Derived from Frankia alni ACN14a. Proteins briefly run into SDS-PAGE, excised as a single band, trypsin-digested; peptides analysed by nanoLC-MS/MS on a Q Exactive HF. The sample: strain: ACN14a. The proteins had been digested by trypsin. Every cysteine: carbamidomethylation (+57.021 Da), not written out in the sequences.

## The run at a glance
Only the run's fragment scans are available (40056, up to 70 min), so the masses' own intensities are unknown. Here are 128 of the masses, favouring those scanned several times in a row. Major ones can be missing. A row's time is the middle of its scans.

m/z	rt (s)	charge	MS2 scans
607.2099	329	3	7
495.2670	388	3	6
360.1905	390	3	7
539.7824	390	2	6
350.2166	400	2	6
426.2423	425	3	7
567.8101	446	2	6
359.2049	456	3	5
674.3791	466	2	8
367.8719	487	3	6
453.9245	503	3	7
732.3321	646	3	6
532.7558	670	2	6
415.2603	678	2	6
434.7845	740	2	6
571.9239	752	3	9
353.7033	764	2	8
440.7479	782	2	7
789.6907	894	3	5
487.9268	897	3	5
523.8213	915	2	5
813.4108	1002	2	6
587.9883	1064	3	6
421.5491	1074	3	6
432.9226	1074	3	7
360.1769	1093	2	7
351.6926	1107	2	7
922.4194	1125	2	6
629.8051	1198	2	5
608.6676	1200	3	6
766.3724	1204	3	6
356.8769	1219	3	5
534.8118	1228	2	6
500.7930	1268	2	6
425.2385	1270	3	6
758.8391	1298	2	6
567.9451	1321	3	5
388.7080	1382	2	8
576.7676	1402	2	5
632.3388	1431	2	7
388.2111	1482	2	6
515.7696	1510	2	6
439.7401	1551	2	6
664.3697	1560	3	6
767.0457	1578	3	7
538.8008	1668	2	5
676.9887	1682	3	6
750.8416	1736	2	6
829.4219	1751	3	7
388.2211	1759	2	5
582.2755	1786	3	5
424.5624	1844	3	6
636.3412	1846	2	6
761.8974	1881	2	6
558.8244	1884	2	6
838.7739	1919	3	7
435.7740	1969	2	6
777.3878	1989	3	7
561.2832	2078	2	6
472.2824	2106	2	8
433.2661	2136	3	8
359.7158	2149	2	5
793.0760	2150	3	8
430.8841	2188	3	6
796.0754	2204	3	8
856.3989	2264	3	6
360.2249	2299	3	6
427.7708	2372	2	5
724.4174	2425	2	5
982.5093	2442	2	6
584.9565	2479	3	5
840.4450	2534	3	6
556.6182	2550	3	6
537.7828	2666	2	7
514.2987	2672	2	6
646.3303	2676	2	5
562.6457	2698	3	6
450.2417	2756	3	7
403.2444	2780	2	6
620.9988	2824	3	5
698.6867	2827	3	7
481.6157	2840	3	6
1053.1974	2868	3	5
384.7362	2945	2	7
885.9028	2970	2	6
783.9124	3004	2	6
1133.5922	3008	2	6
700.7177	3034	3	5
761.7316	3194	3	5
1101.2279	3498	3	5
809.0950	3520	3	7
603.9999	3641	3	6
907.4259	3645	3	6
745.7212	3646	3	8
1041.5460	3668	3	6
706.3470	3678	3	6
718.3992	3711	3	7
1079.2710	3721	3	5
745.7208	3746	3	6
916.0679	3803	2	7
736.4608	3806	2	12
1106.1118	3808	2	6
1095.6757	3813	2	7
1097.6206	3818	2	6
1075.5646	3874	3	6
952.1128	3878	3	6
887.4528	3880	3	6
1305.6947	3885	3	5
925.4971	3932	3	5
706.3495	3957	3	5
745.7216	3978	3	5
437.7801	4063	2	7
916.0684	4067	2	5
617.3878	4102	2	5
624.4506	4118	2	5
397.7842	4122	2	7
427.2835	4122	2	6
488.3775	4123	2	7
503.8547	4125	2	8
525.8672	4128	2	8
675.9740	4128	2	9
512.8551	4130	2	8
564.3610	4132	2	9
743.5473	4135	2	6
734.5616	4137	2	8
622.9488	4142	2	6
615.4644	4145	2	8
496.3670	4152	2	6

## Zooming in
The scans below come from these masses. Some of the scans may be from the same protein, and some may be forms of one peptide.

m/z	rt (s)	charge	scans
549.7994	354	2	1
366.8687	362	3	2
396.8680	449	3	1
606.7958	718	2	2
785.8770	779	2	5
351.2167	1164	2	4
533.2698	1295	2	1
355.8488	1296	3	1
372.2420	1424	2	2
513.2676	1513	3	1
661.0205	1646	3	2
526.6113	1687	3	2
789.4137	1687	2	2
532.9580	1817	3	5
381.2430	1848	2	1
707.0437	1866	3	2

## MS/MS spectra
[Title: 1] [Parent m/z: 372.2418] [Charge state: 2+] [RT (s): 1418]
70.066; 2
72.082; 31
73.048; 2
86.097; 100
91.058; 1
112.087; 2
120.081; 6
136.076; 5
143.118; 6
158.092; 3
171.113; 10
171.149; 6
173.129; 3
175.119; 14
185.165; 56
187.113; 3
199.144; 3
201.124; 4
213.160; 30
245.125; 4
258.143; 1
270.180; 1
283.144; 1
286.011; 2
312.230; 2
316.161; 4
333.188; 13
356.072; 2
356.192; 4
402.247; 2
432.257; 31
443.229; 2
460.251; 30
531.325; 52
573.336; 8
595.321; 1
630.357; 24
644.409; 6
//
Peak identities: y1 +R at 175.119 | y3 +AS at 333.188 | y4 +V at 432.257 | y5 +V at 531.325 | y6 +L at 644.409 | b2 +VL at 213.160 | b3 +V at 312.230 | y1-NH3 at 158.092 | y2-NH3 at 245.125 | y3-NH3 at 316.161 | a2 at 185.165 | internal VA-CO at 143.118 | internal VA at 171.113 | internal VV-CO at 171.149 | internal VV at 199.144 | internal VAS at 258.143 | internal VVA at 270.180 | imm V at 72.082 | imm L/I at 86.097 | imm R-NH3 at 112.087
Peptide call: VLVVASR [99%]

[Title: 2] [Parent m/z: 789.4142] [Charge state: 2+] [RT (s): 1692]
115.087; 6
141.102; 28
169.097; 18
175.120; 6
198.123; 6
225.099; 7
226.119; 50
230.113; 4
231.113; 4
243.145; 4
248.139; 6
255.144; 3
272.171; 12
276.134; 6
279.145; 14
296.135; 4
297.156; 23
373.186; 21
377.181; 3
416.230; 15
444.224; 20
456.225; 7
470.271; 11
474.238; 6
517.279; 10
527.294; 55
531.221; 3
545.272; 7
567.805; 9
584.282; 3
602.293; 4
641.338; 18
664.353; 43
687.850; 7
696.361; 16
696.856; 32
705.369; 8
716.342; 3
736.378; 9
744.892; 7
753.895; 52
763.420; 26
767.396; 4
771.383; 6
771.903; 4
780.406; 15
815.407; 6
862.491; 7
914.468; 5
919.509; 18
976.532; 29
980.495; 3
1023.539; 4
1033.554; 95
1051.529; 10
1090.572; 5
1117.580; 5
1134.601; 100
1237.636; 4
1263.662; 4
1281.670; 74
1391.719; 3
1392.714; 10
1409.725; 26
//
Peak identities: y1 +R at 175.120 | y2 +P at 272.171 | y4 +PT at 470.271 | y5 +G at 527.294 | y6 +H at 664.353 | y7 +V at 763.420 | y8 +V at 862.491 | y9 +G at 919.509 | y10 +G at 976.532 | y11 +G at 1033.554 | y11(2+) at 517.279 | y12 +T at 1134.601 | y12(2+) at 567.805 | y13 +F at 1281.670 | y13(2+) at 641.338 | y14 +Q at 1409.725 | y14(2+) at 705.369 | y15(2+) +P at 753.895 | b2 +AP at 169.097 | b3 +Q at 297.156 | b4 +F at 444.224 | b5 +T at 545.272 | b6 +G at 602.293 | b8 +GG at 716.342 | b9 +V at 815.407 | b10 +V at 914.468 | b11 +H at 1051.529 | y2-NH3 at 255.144 | y12-NH3 at 1117.580 | y13-H2O at 1263.662 | y14-H2O at 1391.719 | y14-NH3 at 1392.714 | y14-H2O(2+) at 696.361 | y14-NH3(2+) at 696.856 | y15-H2O(2+) at 744.892 | b3-H2O at 279.145 | b6-H2O at 584.282 | a2 at 141.102 | a4 at 416.230 | a11 at 1023.539 | parent-H2O(2+) at 780.406 | internal PQ-CO at 198.123 | internal PQ at 226.119 | internal QF-CO at 248.139 | internal QF at 276.134 | internal PQF at 373.186 | internal QFT at 377.181 | internal PQFT at 474.238
Peptide call: APQFTGGGVVHGPTPR [99%]

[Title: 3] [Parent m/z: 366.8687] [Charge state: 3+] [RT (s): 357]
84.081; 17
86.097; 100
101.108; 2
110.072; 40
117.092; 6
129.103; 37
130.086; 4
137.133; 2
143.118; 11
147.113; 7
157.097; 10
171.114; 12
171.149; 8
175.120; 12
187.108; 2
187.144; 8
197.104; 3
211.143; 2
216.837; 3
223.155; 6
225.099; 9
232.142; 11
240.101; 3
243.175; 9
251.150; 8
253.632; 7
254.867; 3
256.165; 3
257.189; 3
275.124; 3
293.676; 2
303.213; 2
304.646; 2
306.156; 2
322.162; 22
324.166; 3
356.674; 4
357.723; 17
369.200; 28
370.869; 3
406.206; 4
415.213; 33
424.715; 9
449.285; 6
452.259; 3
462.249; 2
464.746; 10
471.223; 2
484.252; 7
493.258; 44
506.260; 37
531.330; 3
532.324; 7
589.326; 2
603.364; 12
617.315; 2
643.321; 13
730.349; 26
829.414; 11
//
Peak identities: y1 +R at 175.120 | y2 +G at 232.142 | y3 +H at 369.200 | y4 +H at 506.260 | y4(2+) at 253.632 | y5 +H at 643.321 | y5(2+) at 322.162 | y6 +S at 730.349 | y7 +V at 829.414 | y7(2+) at 415.213 | y8(2+) +V at 464.746 | y9(2+) +G at 493.258 | b2 +LG at 171.114 | y6-H2O(2+) at 356.674 | y7-H2O(2+) at 406.206 | y9-H2O(2+) at 484.252 | a2 at 143.118 | internal GV-CO at 129.103 | internal GV at 157.097 | internal VS at 187.108 | internal SH-CO at 197.104 | internal SH at 225.099 | internal GVV at 256.165 | internal HH at 275.124 | internal VSH-H2O at 306.156 | internal VSH at 324.166 | imm L/I at 86.097 | imm H at 110.072
Peptide call: LGVVSHHHGR [99%]

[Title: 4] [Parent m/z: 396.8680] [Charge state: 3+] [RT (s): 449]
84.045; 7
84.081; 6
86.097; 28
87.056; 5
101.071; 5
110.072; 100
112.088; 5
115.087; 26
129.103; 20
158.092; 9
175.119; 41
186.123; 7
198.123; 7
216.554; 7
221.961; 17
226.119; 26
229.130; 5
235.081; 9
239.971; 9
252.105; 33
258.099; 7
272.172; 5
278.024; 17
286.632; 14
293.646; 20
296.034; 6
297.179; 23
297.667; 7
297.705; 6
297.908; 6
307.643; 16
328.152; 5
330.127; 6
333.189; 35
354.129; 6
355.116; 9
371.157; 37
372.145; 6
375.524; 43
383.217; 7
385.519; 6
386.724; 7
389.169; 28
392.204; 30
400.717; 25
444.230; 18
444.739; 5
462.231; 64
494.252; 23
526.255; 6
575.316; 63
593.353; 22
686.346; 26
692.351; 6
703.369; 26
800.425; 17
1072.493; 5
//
Peak identities: y1 +R at 175.119 | y3 +SA at 333.189 | y4 +E at 462.231 | y5 +L at 575.316 | y6 +Q at 703.369 | y7 +P at 800.425 | y7(2+) at 400.717 | b3 +NHH at 389.169 | b5(2+) +PQ at 307.643 | y1-NH3 at 158.092 | y2-NH3 at 229.130 | y6-NH3 at 686.346 | y7-NH3(2+) at 392.204 | b2-NH3 at 235.081 | b3-H2O at 371.157 | b3-NH3 at 372.145 | a1 at 87.056 | internal PQ-CO at 198.123 | internal PQ at 226.119 | imm E-H2O at 84.045 | imm L/I at 86.097 | imm Q at 101.071 | imm H at 110.072 | imm R-NH3 at 112.088
Peptide call: NHHPQLESAR [99%]

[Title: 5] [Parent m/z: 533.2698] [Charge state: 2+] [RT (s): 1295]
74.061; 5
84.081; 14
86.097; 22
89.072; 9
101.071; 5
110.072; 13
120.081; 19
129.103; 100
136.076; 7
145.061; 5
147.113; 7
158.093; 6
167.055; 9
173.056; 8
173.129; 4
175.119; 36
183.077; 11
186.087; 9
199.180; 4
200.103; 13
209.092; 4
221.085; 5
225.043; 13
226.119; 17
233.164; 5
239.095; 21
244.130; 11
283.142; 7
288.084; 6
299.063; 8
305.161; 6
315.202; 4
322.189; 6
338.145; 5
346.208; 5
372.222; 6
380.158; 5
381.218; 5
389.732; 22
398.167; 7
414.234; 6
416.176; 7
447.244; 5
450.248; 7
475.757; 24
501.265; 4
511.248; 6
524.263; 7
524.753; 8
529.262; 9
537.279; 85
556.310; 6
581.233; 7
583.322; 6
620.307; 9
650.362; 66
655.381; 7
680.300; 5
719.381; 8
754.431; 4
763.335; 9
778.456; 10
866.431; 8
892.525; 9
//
Peak identities: y1 +R at 175.119 | y2 +F at 322.189 | y3 +Q at 450.248 | y4 +S at 537.279 | y5 +I at 650.362 | y6 +K at 778.456 | y6(2+) at 389.732 | y7(2+) +D at 447.244 | y8(2+) +G at 475.757 | b2 +DG at 173.056 | b3 +D at 288.084 | b4 +K at 416.176 | b5 +I at 529.262 | y1-NH3 at 158.093 | y2-NH3 at 305.161 | y6-NH3(2+) at 381.218 | b4-H2O at 398.167 | b5-H2O at 511.248 | a2 at 145.061 | a5 at 501.265 | parent-H2O(2+) at 524.263 | parent-NH3(2+) at 524.753 | internal DK at 244.130 | internal GDKI at 414.234 | imm K-NH3 at 84.081 | imm L/I at 86.097 | imm Q at 101.071 | imm F at 120.081
Peptide call: DGDKISQFR [99%]

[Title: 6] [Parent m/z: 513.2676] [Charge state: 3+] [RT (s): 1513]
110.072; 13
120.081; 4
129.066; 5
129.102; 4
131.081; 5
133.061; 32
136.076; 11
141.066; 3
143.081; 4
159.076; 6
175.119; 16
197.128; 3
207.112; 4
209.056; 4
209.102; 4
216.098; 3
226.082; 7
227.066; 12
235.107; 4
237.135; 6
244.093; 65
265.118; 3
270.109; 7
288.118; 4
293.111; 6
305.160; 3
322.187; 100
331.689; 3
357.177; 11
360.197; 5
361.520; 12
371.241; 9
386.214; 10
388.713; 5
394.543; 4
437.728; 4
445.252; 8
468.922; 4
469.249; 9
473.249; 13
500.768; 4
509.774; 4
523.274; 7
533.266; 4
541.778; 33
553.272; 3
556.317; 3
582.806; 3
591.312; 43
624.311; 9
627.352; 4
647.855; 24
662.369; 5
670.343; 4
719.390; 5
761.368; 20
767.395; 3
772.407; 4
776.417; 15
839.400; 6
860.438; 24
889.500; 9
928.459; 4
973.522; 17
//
Peak identities: y1 +R at 175.119 | y2 +F at 322.187 | y7(2+) at 437.728 | y8(2+) +A at 473.249 | y9(2+) +H at 541.778 | y10(2+) +V at 591.312 | y10(3+) at 394.543 | y11(2+) +I at 647.855 | b2 +DQ at 244.093 | b3 +I at 357.177 | y2-NH3 at 305.160 | y8-NH3 at 928.459 | y9-NH3(2+) at 533.266 | b2-H2O at 226.082 | b2-NH3 at 227.066 | a2 at 216.098 | internal AS-CO at 131.081 | internal AS-H2O at 141.066 | internal AS at 159.076 | internal HA at 209.102 | internal VH at 237.135 | imm H at 110.072 | imm F at 120.081
Peptide call: DQIVHASPRPDFR [99%]

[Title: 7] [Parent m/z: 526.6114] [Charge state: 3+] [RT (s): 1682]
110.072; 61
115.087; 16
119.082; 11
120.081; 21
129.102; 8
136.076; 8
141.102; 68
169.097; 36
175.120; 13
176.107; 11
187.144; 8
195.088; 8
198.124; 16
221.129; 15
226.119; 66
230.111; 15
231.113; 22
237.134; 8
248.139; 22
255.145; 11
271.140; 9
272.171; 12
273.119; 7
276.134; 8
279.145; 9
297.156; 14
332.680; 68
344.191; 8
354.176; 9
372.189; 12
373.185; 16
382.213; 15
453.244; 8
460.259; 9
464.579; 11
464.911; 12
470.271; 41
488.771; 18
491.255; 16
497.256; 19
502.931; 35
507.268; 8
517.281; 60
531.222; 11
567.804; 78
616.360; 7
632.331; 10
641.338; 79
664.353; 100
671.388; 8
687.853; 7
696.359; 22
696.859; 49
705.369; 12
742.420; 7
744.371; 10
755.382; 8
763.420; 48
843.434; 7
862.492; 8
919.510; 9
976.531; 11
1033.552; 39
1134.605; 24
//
Same neutral mass as scan 2, at another charge and at about the same time. Shared peaks include that scan's y9, y10, y11, y11(2+), y12, y12(2+), y13(2+) and y14(2+).
Peak identities: y1 +R at 175.120 | y2 +P at 272.171 | y4 +PT at 470.271 | y6 +HG at 664.353 | y6(2+) at 332.680 | y7 +V at 763.420 | y7(2+) at 382.213 | y8 +V at 862.492 | y9 +G at 919.510 | y9(2+) at 460.259 | y10 +G at 976.531 | y10(2+) at 488.771 | y11 +G at 1033.552 | y11(2+) at 517.281 | y12 +T at 1134.605 | y12(2+) at 567.804 | y13(2+) +F at 641.338 | y14(2+) +Q at 705.369 | y15(3+) +P at 502.931 | b2 +AP at 169.097 | b3 +Q at 297.156 | y2-NH3 at 255.145 | y4-NH3 at 453.244 | y13-H2O(2+) at 632.331 | y14-H2O(2+) at 696.359 | y14-NH3(2+) at 696.859 | b3-H2O at 279.145 | a2 at 141.102 | internal HG at 195.088 | internal PQ-CO at 198.124 | internal PQ at 226.119 | internal VH at 237.134 | internal QF-CO at 248.139 | internal GGGV at 271.140 | internal TGGG at 273.119 | internal QF at 276.134 | internal PQF at 373.185 | imm H at 110.072 | imm F at 120.081
Peptide call: APQFTGGGVVHGPTPR [99%]

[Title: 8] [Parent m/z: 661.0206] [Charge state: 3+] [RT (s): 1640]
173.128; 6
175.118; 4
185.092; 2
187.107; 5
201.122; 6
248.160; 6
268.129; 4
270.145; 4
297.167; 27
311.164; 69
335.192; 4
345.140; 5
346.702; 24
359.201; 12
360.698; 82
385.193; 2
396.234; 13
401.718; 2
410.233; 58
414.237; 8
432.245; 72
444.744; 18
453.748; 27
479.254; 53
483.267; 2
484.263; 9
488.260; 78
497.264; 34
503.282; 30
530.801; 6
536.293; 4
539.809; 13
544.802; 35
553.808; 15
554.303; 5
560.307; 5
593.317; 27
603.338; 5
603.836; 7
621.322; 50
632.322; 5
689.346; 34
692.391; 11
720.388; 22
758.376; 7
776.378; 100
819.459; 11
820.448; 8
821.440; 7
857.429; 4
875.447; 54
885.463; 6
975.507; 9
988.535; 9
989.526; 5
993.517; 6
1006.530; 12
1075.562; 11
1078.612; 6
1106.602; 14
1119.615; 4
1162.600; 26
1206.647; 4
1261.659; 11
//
Peak identities: y2 +TK at 248.160 | y3 +S at 335.192 | y4 +P at 432.245 | y5 +A at 503.282 | y6 +E at 632.322 | y7 +G at 689.346 | y8 +S at 776.378 | y9 +V at 875.447 | y10 +L at 988.535 | y11 +S at 1075.562 | y12 +S at 1162.600 | y13 +V at 1261.659 | b3 +NNR at 385.193 | b4 +V at 484.263 | b5 +H at 621.322 | b5(2+) at 311.164 | b6 +V at 720.388 | b6(2+) at 360.698 | b7 +V at 819.459 | b7(2+) at 410.233 | b8(2+) +S at 453.748 | b9 +S at 993.517 | b9(2+) at 497.264 | b10 +L at 1106.602 | b10(2+) at 553.808 | b11(2+) +V at 603.338 | y4-H2O at 414.237 | y9-H2O at 857.429 | b7-NH3(2+) at 401.718 | b8-H2O(2+) at 444.744 | b9-H2O at 975.507 | b9-H2O(2+) at 488.260 | b10-H2O(2+) at 544.802 | a6 at 692.391 | a10 at 1078.612 | internal SL-CO at 173.128 | internal PS at 185.092 | internal VS at 187.107 | internal SL at 201.122 | internal SGEA at 345.140 | b11(2+) isotope at 603.836
Peptide call: NNRVHVVSSLVSGEAPSTK [99%]

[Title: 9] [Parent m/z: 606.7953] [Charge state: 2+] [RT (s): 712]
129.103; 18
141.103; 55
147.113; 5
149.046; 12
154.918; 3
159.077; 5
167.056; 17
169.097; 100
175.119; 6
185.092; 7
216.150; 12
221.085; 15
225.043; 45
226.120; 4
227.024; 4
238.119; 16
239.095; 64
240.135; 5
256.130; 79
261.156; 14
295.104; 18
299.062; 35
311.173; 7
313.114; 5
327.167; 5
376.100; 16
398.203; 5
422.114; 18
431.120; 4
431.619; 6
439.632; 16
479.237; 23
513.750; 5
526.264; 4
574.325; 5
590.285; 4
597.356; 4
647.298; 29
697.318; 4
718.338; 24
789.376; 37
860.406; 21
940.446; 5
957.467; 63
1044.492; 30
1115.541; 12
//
Peak identities: y1 +K at 147.113 | y2 +N at 261.156 | y5 +AEE at 590.285 | y6 +G at 647.298 | y7 +A at 718.338 | y8 +A at 789.376 | y9 +A at 860.406 | y10 +P at 957.467 | y10(2+) at 479.237 | y11 +S at 1044.492 | y12 +A at 1115.541 | b2 +PA at 169.097 | b3 +S at 256.130 | y1-H2O at 129.103 | y10-NH3 at 940.446 | y11-H2O(2+) at 513.750 | b3-H2O at 238.119 | a2 at 141.103 | internal AS at 159.077 | internal SP at 185.092 | internal PAA at 240.135 | internal PAAA at 311.173 | internal ASPA at 327.167
Peptide call: PASPAAAGAEENK [99%]

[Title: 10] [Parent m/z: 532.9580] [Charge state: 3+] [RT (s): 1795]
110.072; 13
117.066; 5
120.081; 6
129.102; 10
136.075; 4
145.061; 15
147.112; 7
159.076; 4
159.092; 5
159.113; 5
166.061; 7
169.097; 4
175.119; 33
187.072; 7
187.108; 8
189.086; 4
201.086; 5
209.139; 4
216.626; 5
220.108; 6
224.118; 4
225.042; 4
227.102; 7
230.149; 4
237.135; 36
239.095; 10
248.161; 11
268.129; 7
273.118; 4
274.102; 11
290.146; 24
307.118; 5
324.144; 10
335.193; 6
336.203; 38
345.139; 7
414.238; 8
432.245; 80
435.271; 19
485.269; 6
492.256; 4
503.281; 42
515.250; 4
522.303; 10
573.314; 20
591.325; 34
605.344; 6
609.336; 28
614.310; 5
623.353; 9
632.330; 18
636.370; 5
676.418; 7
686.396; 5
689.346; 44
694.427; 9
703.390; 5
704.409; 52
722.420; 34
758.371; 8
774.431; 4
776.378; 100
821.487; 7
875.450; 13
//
Relative to scan 8, the neutral mass is about 384.19 Da lighter. Shared peaks include scan 8's y2, y3, y4, y5, y6, y7, y8 and y9. Shifted by that mass: scan 8's b5 to 237.135 (b2 here), b6 to 336.203 (b3 here), b7 to 435.271 (b4 here), b9 to 609.336 (b6 here), b10 to 722.420 (b7 here).
Peak identities: y1 +K at 147.112 | y2 +T at 248.161 | y3 +S at 335.193 | y4 +P at 432.245 | y4(2+) at 216.626 | y5 +A at 503.281 | y6 +E at 632.330 | y7 +G at 689.346 | y8 +S at 776.378 | y9 +V at 875.450 | b2 +VH at 237.135 | b3 +V at 336.203 | b4 +V at 435.271 | b5 +S at 522.303 | b6 +S at 609.336 | b7 +L at 722.420 | b8 +V at 821.487 | y1-H2O at 129.102 | y2-H2O at 230.149 | y4-H2O at 414.238 | y5-H2O at 485.269 | y6-H2O at 614.310 | y8-H2O at 758.371 | b6-H2O at 591.325 | b7-H2O at 704.409 | a2 at 209.139 | a7 at 694.427 | internal SG-CO at 117.066 | internal SG at 145.061 | internal GE-CO at 159.076 | internal VS-CO at 159.113 | internal AP at 169.097 | internal GE at 187.072 | internal VS at 187.108 | internal ST at 189.086 | internal EA at 201.086 | internal SGE at 274.102 | internal SGEA at 345.139 | imm H at 110.072
Peptide call: VHVVSSLVSGEAPSTK [99%]

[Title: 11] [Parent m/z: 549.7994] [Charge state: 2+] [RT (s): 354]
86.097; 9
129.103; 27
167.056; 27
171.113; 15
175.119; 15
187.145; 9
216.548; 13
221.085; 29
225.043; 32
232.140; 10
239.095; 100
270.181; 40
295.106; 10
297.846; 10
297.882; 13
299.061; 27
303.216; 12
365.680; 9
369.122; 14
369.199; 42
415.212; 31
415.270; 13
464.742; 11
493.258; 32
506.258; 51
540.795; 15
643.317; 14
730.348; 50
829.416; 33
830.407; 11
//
Same neutral mass as scan 3, at another charge and at about the same time. Recurring here: that scan's y3, y4, y5, y6, y7, y7(2+), y8(2+) and y9(2+).
Peak identities: y1 +R at 175.119 | y2 +G at 232.140 | y3 +H at 369.199 | y4 +H at 506.258 | y5 +H at 643.317 | y6 +S at 730.348 | y6(2+) at 365.680 | y7 +V at 829.416 | y7(2+) at 415.212 | y8(2+) +V at 464.742 | y9(2+) +G at 493.258 | b2 +LG at 171.113 | b3 +V at 270.181 | parent-H2O(2+) at 540.795 | imm L/I at 86.097
Peptide call: LGVVSHHHGR [99%]

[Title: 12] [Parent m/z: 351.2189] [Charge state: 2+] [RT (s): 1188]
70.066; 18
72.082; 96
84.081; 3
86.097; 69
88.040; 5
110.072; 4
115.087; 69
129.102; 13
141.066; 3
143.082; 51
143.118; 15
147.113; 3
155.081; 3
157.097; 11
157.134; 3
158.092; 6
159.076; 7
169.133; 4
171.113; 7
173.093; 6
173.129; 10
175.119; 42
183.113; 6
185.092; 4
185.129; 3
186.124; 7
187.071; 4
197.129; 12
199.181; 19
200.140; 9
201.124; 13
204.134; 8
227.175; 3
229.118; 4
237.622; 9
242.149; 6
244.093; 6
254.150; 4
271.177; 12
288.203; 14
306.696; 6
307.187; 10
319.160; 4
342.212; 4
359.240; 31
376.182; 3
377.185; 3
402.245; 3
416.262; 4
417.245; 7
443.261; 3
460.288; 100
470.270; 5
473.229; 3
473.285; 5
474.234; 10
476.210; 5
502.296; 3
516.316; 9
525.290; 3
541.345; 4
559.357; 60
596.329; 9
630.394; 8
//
Peak identities: y1 +R at 175.119 | y2 +L at 288.203 | y3 +A at 359.240 | y4 +T at 460.288 | y5 +V at 559.357 | y6 +A at 630.394 | b2 +AA at 143.082 | b3 +V at 242.149 | y1-NH3 at 158.092 | y2-NH3 at 271.177 | y4-NH3 at 443.261 | y5-H2O at 541.345 | y6-H2O(2+) at 306.696 | y6-NH3(2+) at 307.187 | a2 at 115.087 | parent-H2O(2+) at 342.212 | internal AV-CO at 143.118 | internal TA-H2O at 155.081 | internal AL-CO at 157.134 | internal AV at 171.113 | internal TA at 173.093 | internal VT-CO at 173.129 | internal VT-H2O at 183.113 | internal AL at 185.129 | internal VT at 201.124 | imm V at 72.082 | imm L/I at 86.097
Peptide call: AAVTALR [99%]

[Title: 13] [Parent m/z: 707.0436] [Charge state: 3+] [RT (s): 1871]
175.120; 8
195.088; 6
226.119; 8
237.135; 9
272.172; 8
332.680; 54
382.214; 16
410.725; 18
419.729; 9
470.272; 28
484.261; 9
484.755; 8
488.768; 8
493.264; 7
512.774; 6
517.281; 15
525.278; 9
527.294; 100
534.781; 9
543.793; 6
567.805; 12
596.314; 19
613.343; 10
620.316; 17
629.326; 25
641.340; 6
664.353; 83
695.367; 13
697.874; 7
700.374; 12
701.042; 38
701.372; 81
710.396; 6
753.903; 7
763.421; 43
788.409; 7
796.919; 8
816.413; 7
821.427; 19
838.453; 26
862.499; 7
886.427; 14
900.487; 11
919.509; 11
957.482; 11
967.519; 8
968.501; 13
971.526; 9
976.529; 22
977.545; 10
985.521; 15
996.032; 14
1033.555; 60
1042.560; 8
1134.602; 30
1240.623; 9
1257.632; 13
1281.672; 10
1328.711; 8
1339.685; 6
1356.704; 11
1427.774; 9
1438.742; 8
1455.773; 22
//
Against scan 2, this peptide measures about 541.30 Da heavier. Shared peaks include that scan's y9, y10, y11, y11(2+), y12, y12(2+), y13 and y13(2+). Moved by the same mass: that scan's b2 to 710.396 (b7 here), b3 to 838.453 (b8 here), b4 to 985.521 (b9 here), b8 to 1257.632 (b13 here), b9 to 1356.704 (b14 here).
Peak identities: y1 +R at 175.120 | y2 +P at 272.172 | y4 +PT at 470.272 | y5 +G at 527.294 | y6 +H at 664.353 | y6(2+) at 332.680 | y7 +V at 763.421 | y7(2+) at 382.214 | y9 +GV at 919.509 | y10 +G at 976.529 | y10(2+) at 488.768 | y11 +G at 1033.555 | y11(2+) at 517.281 | y12 +T at 1134.602 | y12(2+) at 567.805 | y13 +F at 1281.672 | y13(2+) at 641.340 | y19(2+) at 967.519 | y20(2+) +G at 996.032 | b6 at 613.343 | b7 +P at 710.396 | b8 +Q at 838.453 | b8(2+) at 419.729 | b9 +F at 985.521 | b9(2+) at 493.264 | b10(2+) +T at 543.793 | b13 +GGG at 1257.632 | b13(2+) at 629.326 | b14 +V at 1356.704 | b15 +V at 1455.773 | b16(2+) +H at 796.919 | b5-NH3 at 525.278 | b6-NH3 at 596.314 | b8-NH3 at 821.427 | b8-H2O(2+) at 410.725 | b9-NH3 at 968.501 | b9-H2O(2+) at 484.261 | b9-NH3(2+) at 484.755 | b10-H2O(2+) at 534.781 | b13-H2O(2+) at 620.316 | b14-NH3 at 1339.685 | b15-NH3 at 1438.742 | b16-NH3(2+) at 788.409 | a14 at 1328.711 | a15 at 1427.774 | parent-H2O(3+) at 701.042 | parent-NH3(3+) at 701.372 | internal HG at 195.088 | internal PQ at 226.119 | internal VH at 237.135
Peptide call: QGSLRAPQFTGGGVVHGPTPR [99%]

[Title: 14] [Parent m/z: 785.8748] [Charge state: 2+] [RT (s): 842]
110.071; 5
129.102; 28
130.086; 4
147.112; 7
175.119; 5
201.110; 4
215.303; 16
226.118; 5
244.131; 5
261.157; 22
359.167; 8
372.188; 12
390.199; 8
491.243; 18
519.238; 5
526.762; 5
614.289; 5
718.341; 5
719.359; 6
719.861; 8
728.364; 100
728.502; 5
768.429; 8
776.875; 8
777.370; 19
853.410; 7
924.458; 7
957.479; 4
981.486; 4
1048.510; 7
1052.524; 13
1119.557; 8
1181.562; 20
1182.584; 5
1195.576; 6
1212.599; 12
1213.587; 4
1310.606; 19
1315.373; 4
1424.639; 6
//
Compared with scan 9, this peptide measures about 358.16 Da heavier. The peaks in common include scan 9's y1, y2, y7 and y10. Shifted by that mass: scan 9's b3 to 614.289 (b6 here).
Peak identities: y1 +K at 147.112 | y2 +N at 261.157 | y3 +E at 390.199 | y4 +E at 519.238 | y7 +AGA at 718.341 | y10 +PAA at 957.479 | y13 +PAS at 1212.599 | y15(2+) +SR at 728.364 | b3 +DSR at 359.167 | b6 +PAS at 614.289 | b9 +PAA at 853.410 | b10 +A at 924.458 | b11 +G at 981.486 | b11(2+) at 491.243 | b12 +A at 1052.524 | b12(2+) at 526.762 | b13 +E at 1181.562 | b14 +E at 1310.606 | b15 +N at 1424.639 | y1-H2O at 129.102 | y1-NH3 at 130.086 | y2-NH3 at 244.131 | y3-H2O at 372.188 | y13-NH3 at 1195.576 | y15-H2O(2+) at 719.359 | y15-NH3(2+) at 719.861 | parent-H2O(2+) at 776.875 | parent-NH3(2+) at 777.370
Peptide call: DSRPASPAAAGAEENK [99%]

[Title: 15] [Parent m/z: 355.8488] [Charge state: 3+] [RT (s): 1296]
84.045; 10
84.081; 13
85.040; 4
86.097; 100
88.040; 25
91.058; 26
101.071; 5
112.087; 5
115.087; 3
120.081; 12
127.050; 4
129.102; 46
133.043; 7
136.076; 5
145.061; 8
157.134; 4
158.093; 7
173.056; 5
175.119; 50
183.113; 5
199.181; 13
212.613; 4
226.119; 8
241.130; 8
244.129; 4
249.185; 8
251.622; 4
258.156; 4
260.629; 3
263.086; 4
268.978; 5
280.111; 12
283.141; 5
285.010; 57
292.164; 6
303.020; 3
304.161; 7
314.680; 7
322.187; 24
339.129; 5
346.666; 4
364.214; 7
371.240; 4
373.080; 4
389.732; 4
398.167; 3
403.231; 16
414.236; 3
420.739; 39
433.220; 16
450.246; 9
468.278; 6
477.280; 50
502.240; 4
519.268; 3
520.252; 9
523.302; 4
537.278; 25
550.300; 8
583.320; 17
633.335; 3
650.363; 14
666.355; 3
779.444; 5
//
The same neutral mass as scan 5, in a different charge state and at about the same time. Recurring here: scan 5's b2, y1, y2, y3, y4, y5 and y6(2+).
Peak identities: y1 +R at 175.119 | y2 +F at 322.187 | y3 +Q at 450.246 | y4 +S at 537.278 | y5 +I at 650.363 | y6(2+) +K at 389.732 | b2 +DG at 173.056 | y1-NH3 at 158.093 | y3-NH3 at 433.220 | y4-H2O at 519.268 | y4-NH3 at 520.252 | y4-NH3(2+) at 260.629 | y5-NH3 at 633.335 | b4-H2O at 398.167 | a1 at 88.040 | a2 at 145.061 | internal DK at 244.129 | internal GDKI at 414.236 | imm Q-NH3 at 84.045 | imm K-NH3 at 84.081 | imm L/I at 86.097 | imm Q at 101.071 | imm R-NH3 at 112.087 | imm F at 120.081
Peptide call: DGDKISQFR [99%]

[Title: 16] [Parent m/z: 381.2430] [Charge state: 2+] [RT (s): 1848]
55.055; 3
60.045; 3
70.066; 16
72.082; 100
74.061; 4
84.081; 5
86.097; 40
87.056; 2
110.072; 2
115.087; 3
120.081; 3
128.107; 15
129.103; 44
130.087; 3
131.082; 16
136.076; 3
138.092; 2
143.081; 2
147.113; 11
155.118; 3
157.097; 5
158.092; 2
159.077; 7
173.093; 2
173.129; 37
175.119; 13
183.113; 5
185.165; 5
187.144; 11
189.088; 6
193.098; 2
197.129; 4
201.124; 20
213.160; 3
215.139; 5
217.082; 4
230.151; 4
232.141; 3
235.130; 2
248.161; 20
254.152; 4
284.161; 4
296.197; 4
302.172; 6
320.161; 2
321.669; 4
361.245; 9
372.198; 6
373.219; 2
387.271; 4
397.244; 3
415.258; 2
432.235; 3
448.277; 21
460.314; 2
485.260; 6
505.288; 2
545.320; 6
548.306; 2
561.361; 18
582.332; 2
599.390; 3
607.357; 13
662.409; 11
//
Peak identities: y1 +K at 147.113 | y2 +T at 248.161 | y3 +L at 361.245 | y4 +S at 448.277 | y5 +I at 561.361 | y6 +T at 662.409 | b2 +VT at 201.124 | y1-H2O at 129.103 | y1-NH3 at 130.087 | y2-H2O at 230.151 | b2-H2O at 183.113 | b3-H2O at 296.197 | a2 at 173.129 | internal TI-CO at 187.144 | internal TI-H2O at 197.129 | internal TI at 215.139 | internal TIS-H2O at 284.161 | internal TIS at 302.172 | internal TISL at 415.258 | imm S at 60.045 | imm V at 72.082 | imm T at 74.061 | imm K-NH3 at 84.081 | imm L/I at 86.097
Peptide call: VTISLTK [99%]

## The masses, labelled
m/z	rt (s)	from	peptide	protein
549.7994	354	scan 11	LGVVSHHHGR	RCK C-terminal domain-containing protein (Q0RH67)
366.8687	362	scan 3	LGVVSHHHGR	RCK C-terminal domain-containing protein (Q0RH67)
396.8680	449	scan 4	NHHPQLESAR	Flavin reductase like domain-containing protein (Q0RK84)
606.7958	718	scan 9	PASPAAAGAEENK	rplD
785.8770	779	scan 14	DSRPASPAAAGAEENK	rplD
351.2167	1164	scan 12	AAVTALR	rplD
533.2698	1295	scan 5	DGDKISQFR	Flavin reductase like domain-containing protein (Q0RK84)
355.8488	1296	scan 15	DGDKISQFR	Flavin reductase like domain-containing protein (Q0RK84)
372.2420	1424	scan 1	VLVVASR	rplD
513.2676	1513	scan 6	DQIVHASPRPDFR	RCK C-terminal domain-containing protein (Q0RH67)
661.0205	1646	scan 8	NNRVHVVSSLVSGEAPSTK	rplD
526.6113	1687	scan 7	APQFTGGGVVHGPTPR	rplD
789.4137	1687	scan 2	APQFTGGGVVHGPTPR	rplD
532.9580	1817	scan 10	VHVVSSLVSGEAPSTK	rplD
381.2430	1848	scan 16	VTISLTK	Flavin reductase like domain-containing protein (Q0RK84)
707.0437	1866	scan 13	QGSLRAPQFTGGGVVHGPTPR	rplD

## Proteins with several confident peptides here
- Scans 1, 2, 7, 8, 9, 10, 12, 13 and 14: 8 peptides of Large ribosomal subunit protein uL4 (rplD, Q0RRS0). These scans cover residues 89-109, 134-159, 167-173 and 221-236 of its 236 residues.
- Scans 3, 6 and 11: 2 peptides of RCK C-terminal domain-containing protein (FRAAL4524, Q0RH67). These scans cover residues 13-22 and 110-122 of its 148 residues.
- Scans 4, 5, 15 and 16: 3 peptides of Flavin reductase like domain-containing protein (FRAAL3430, Q0RK84). These scans cover residues 50-56, 100-108 and 178-187 of its 195 residues.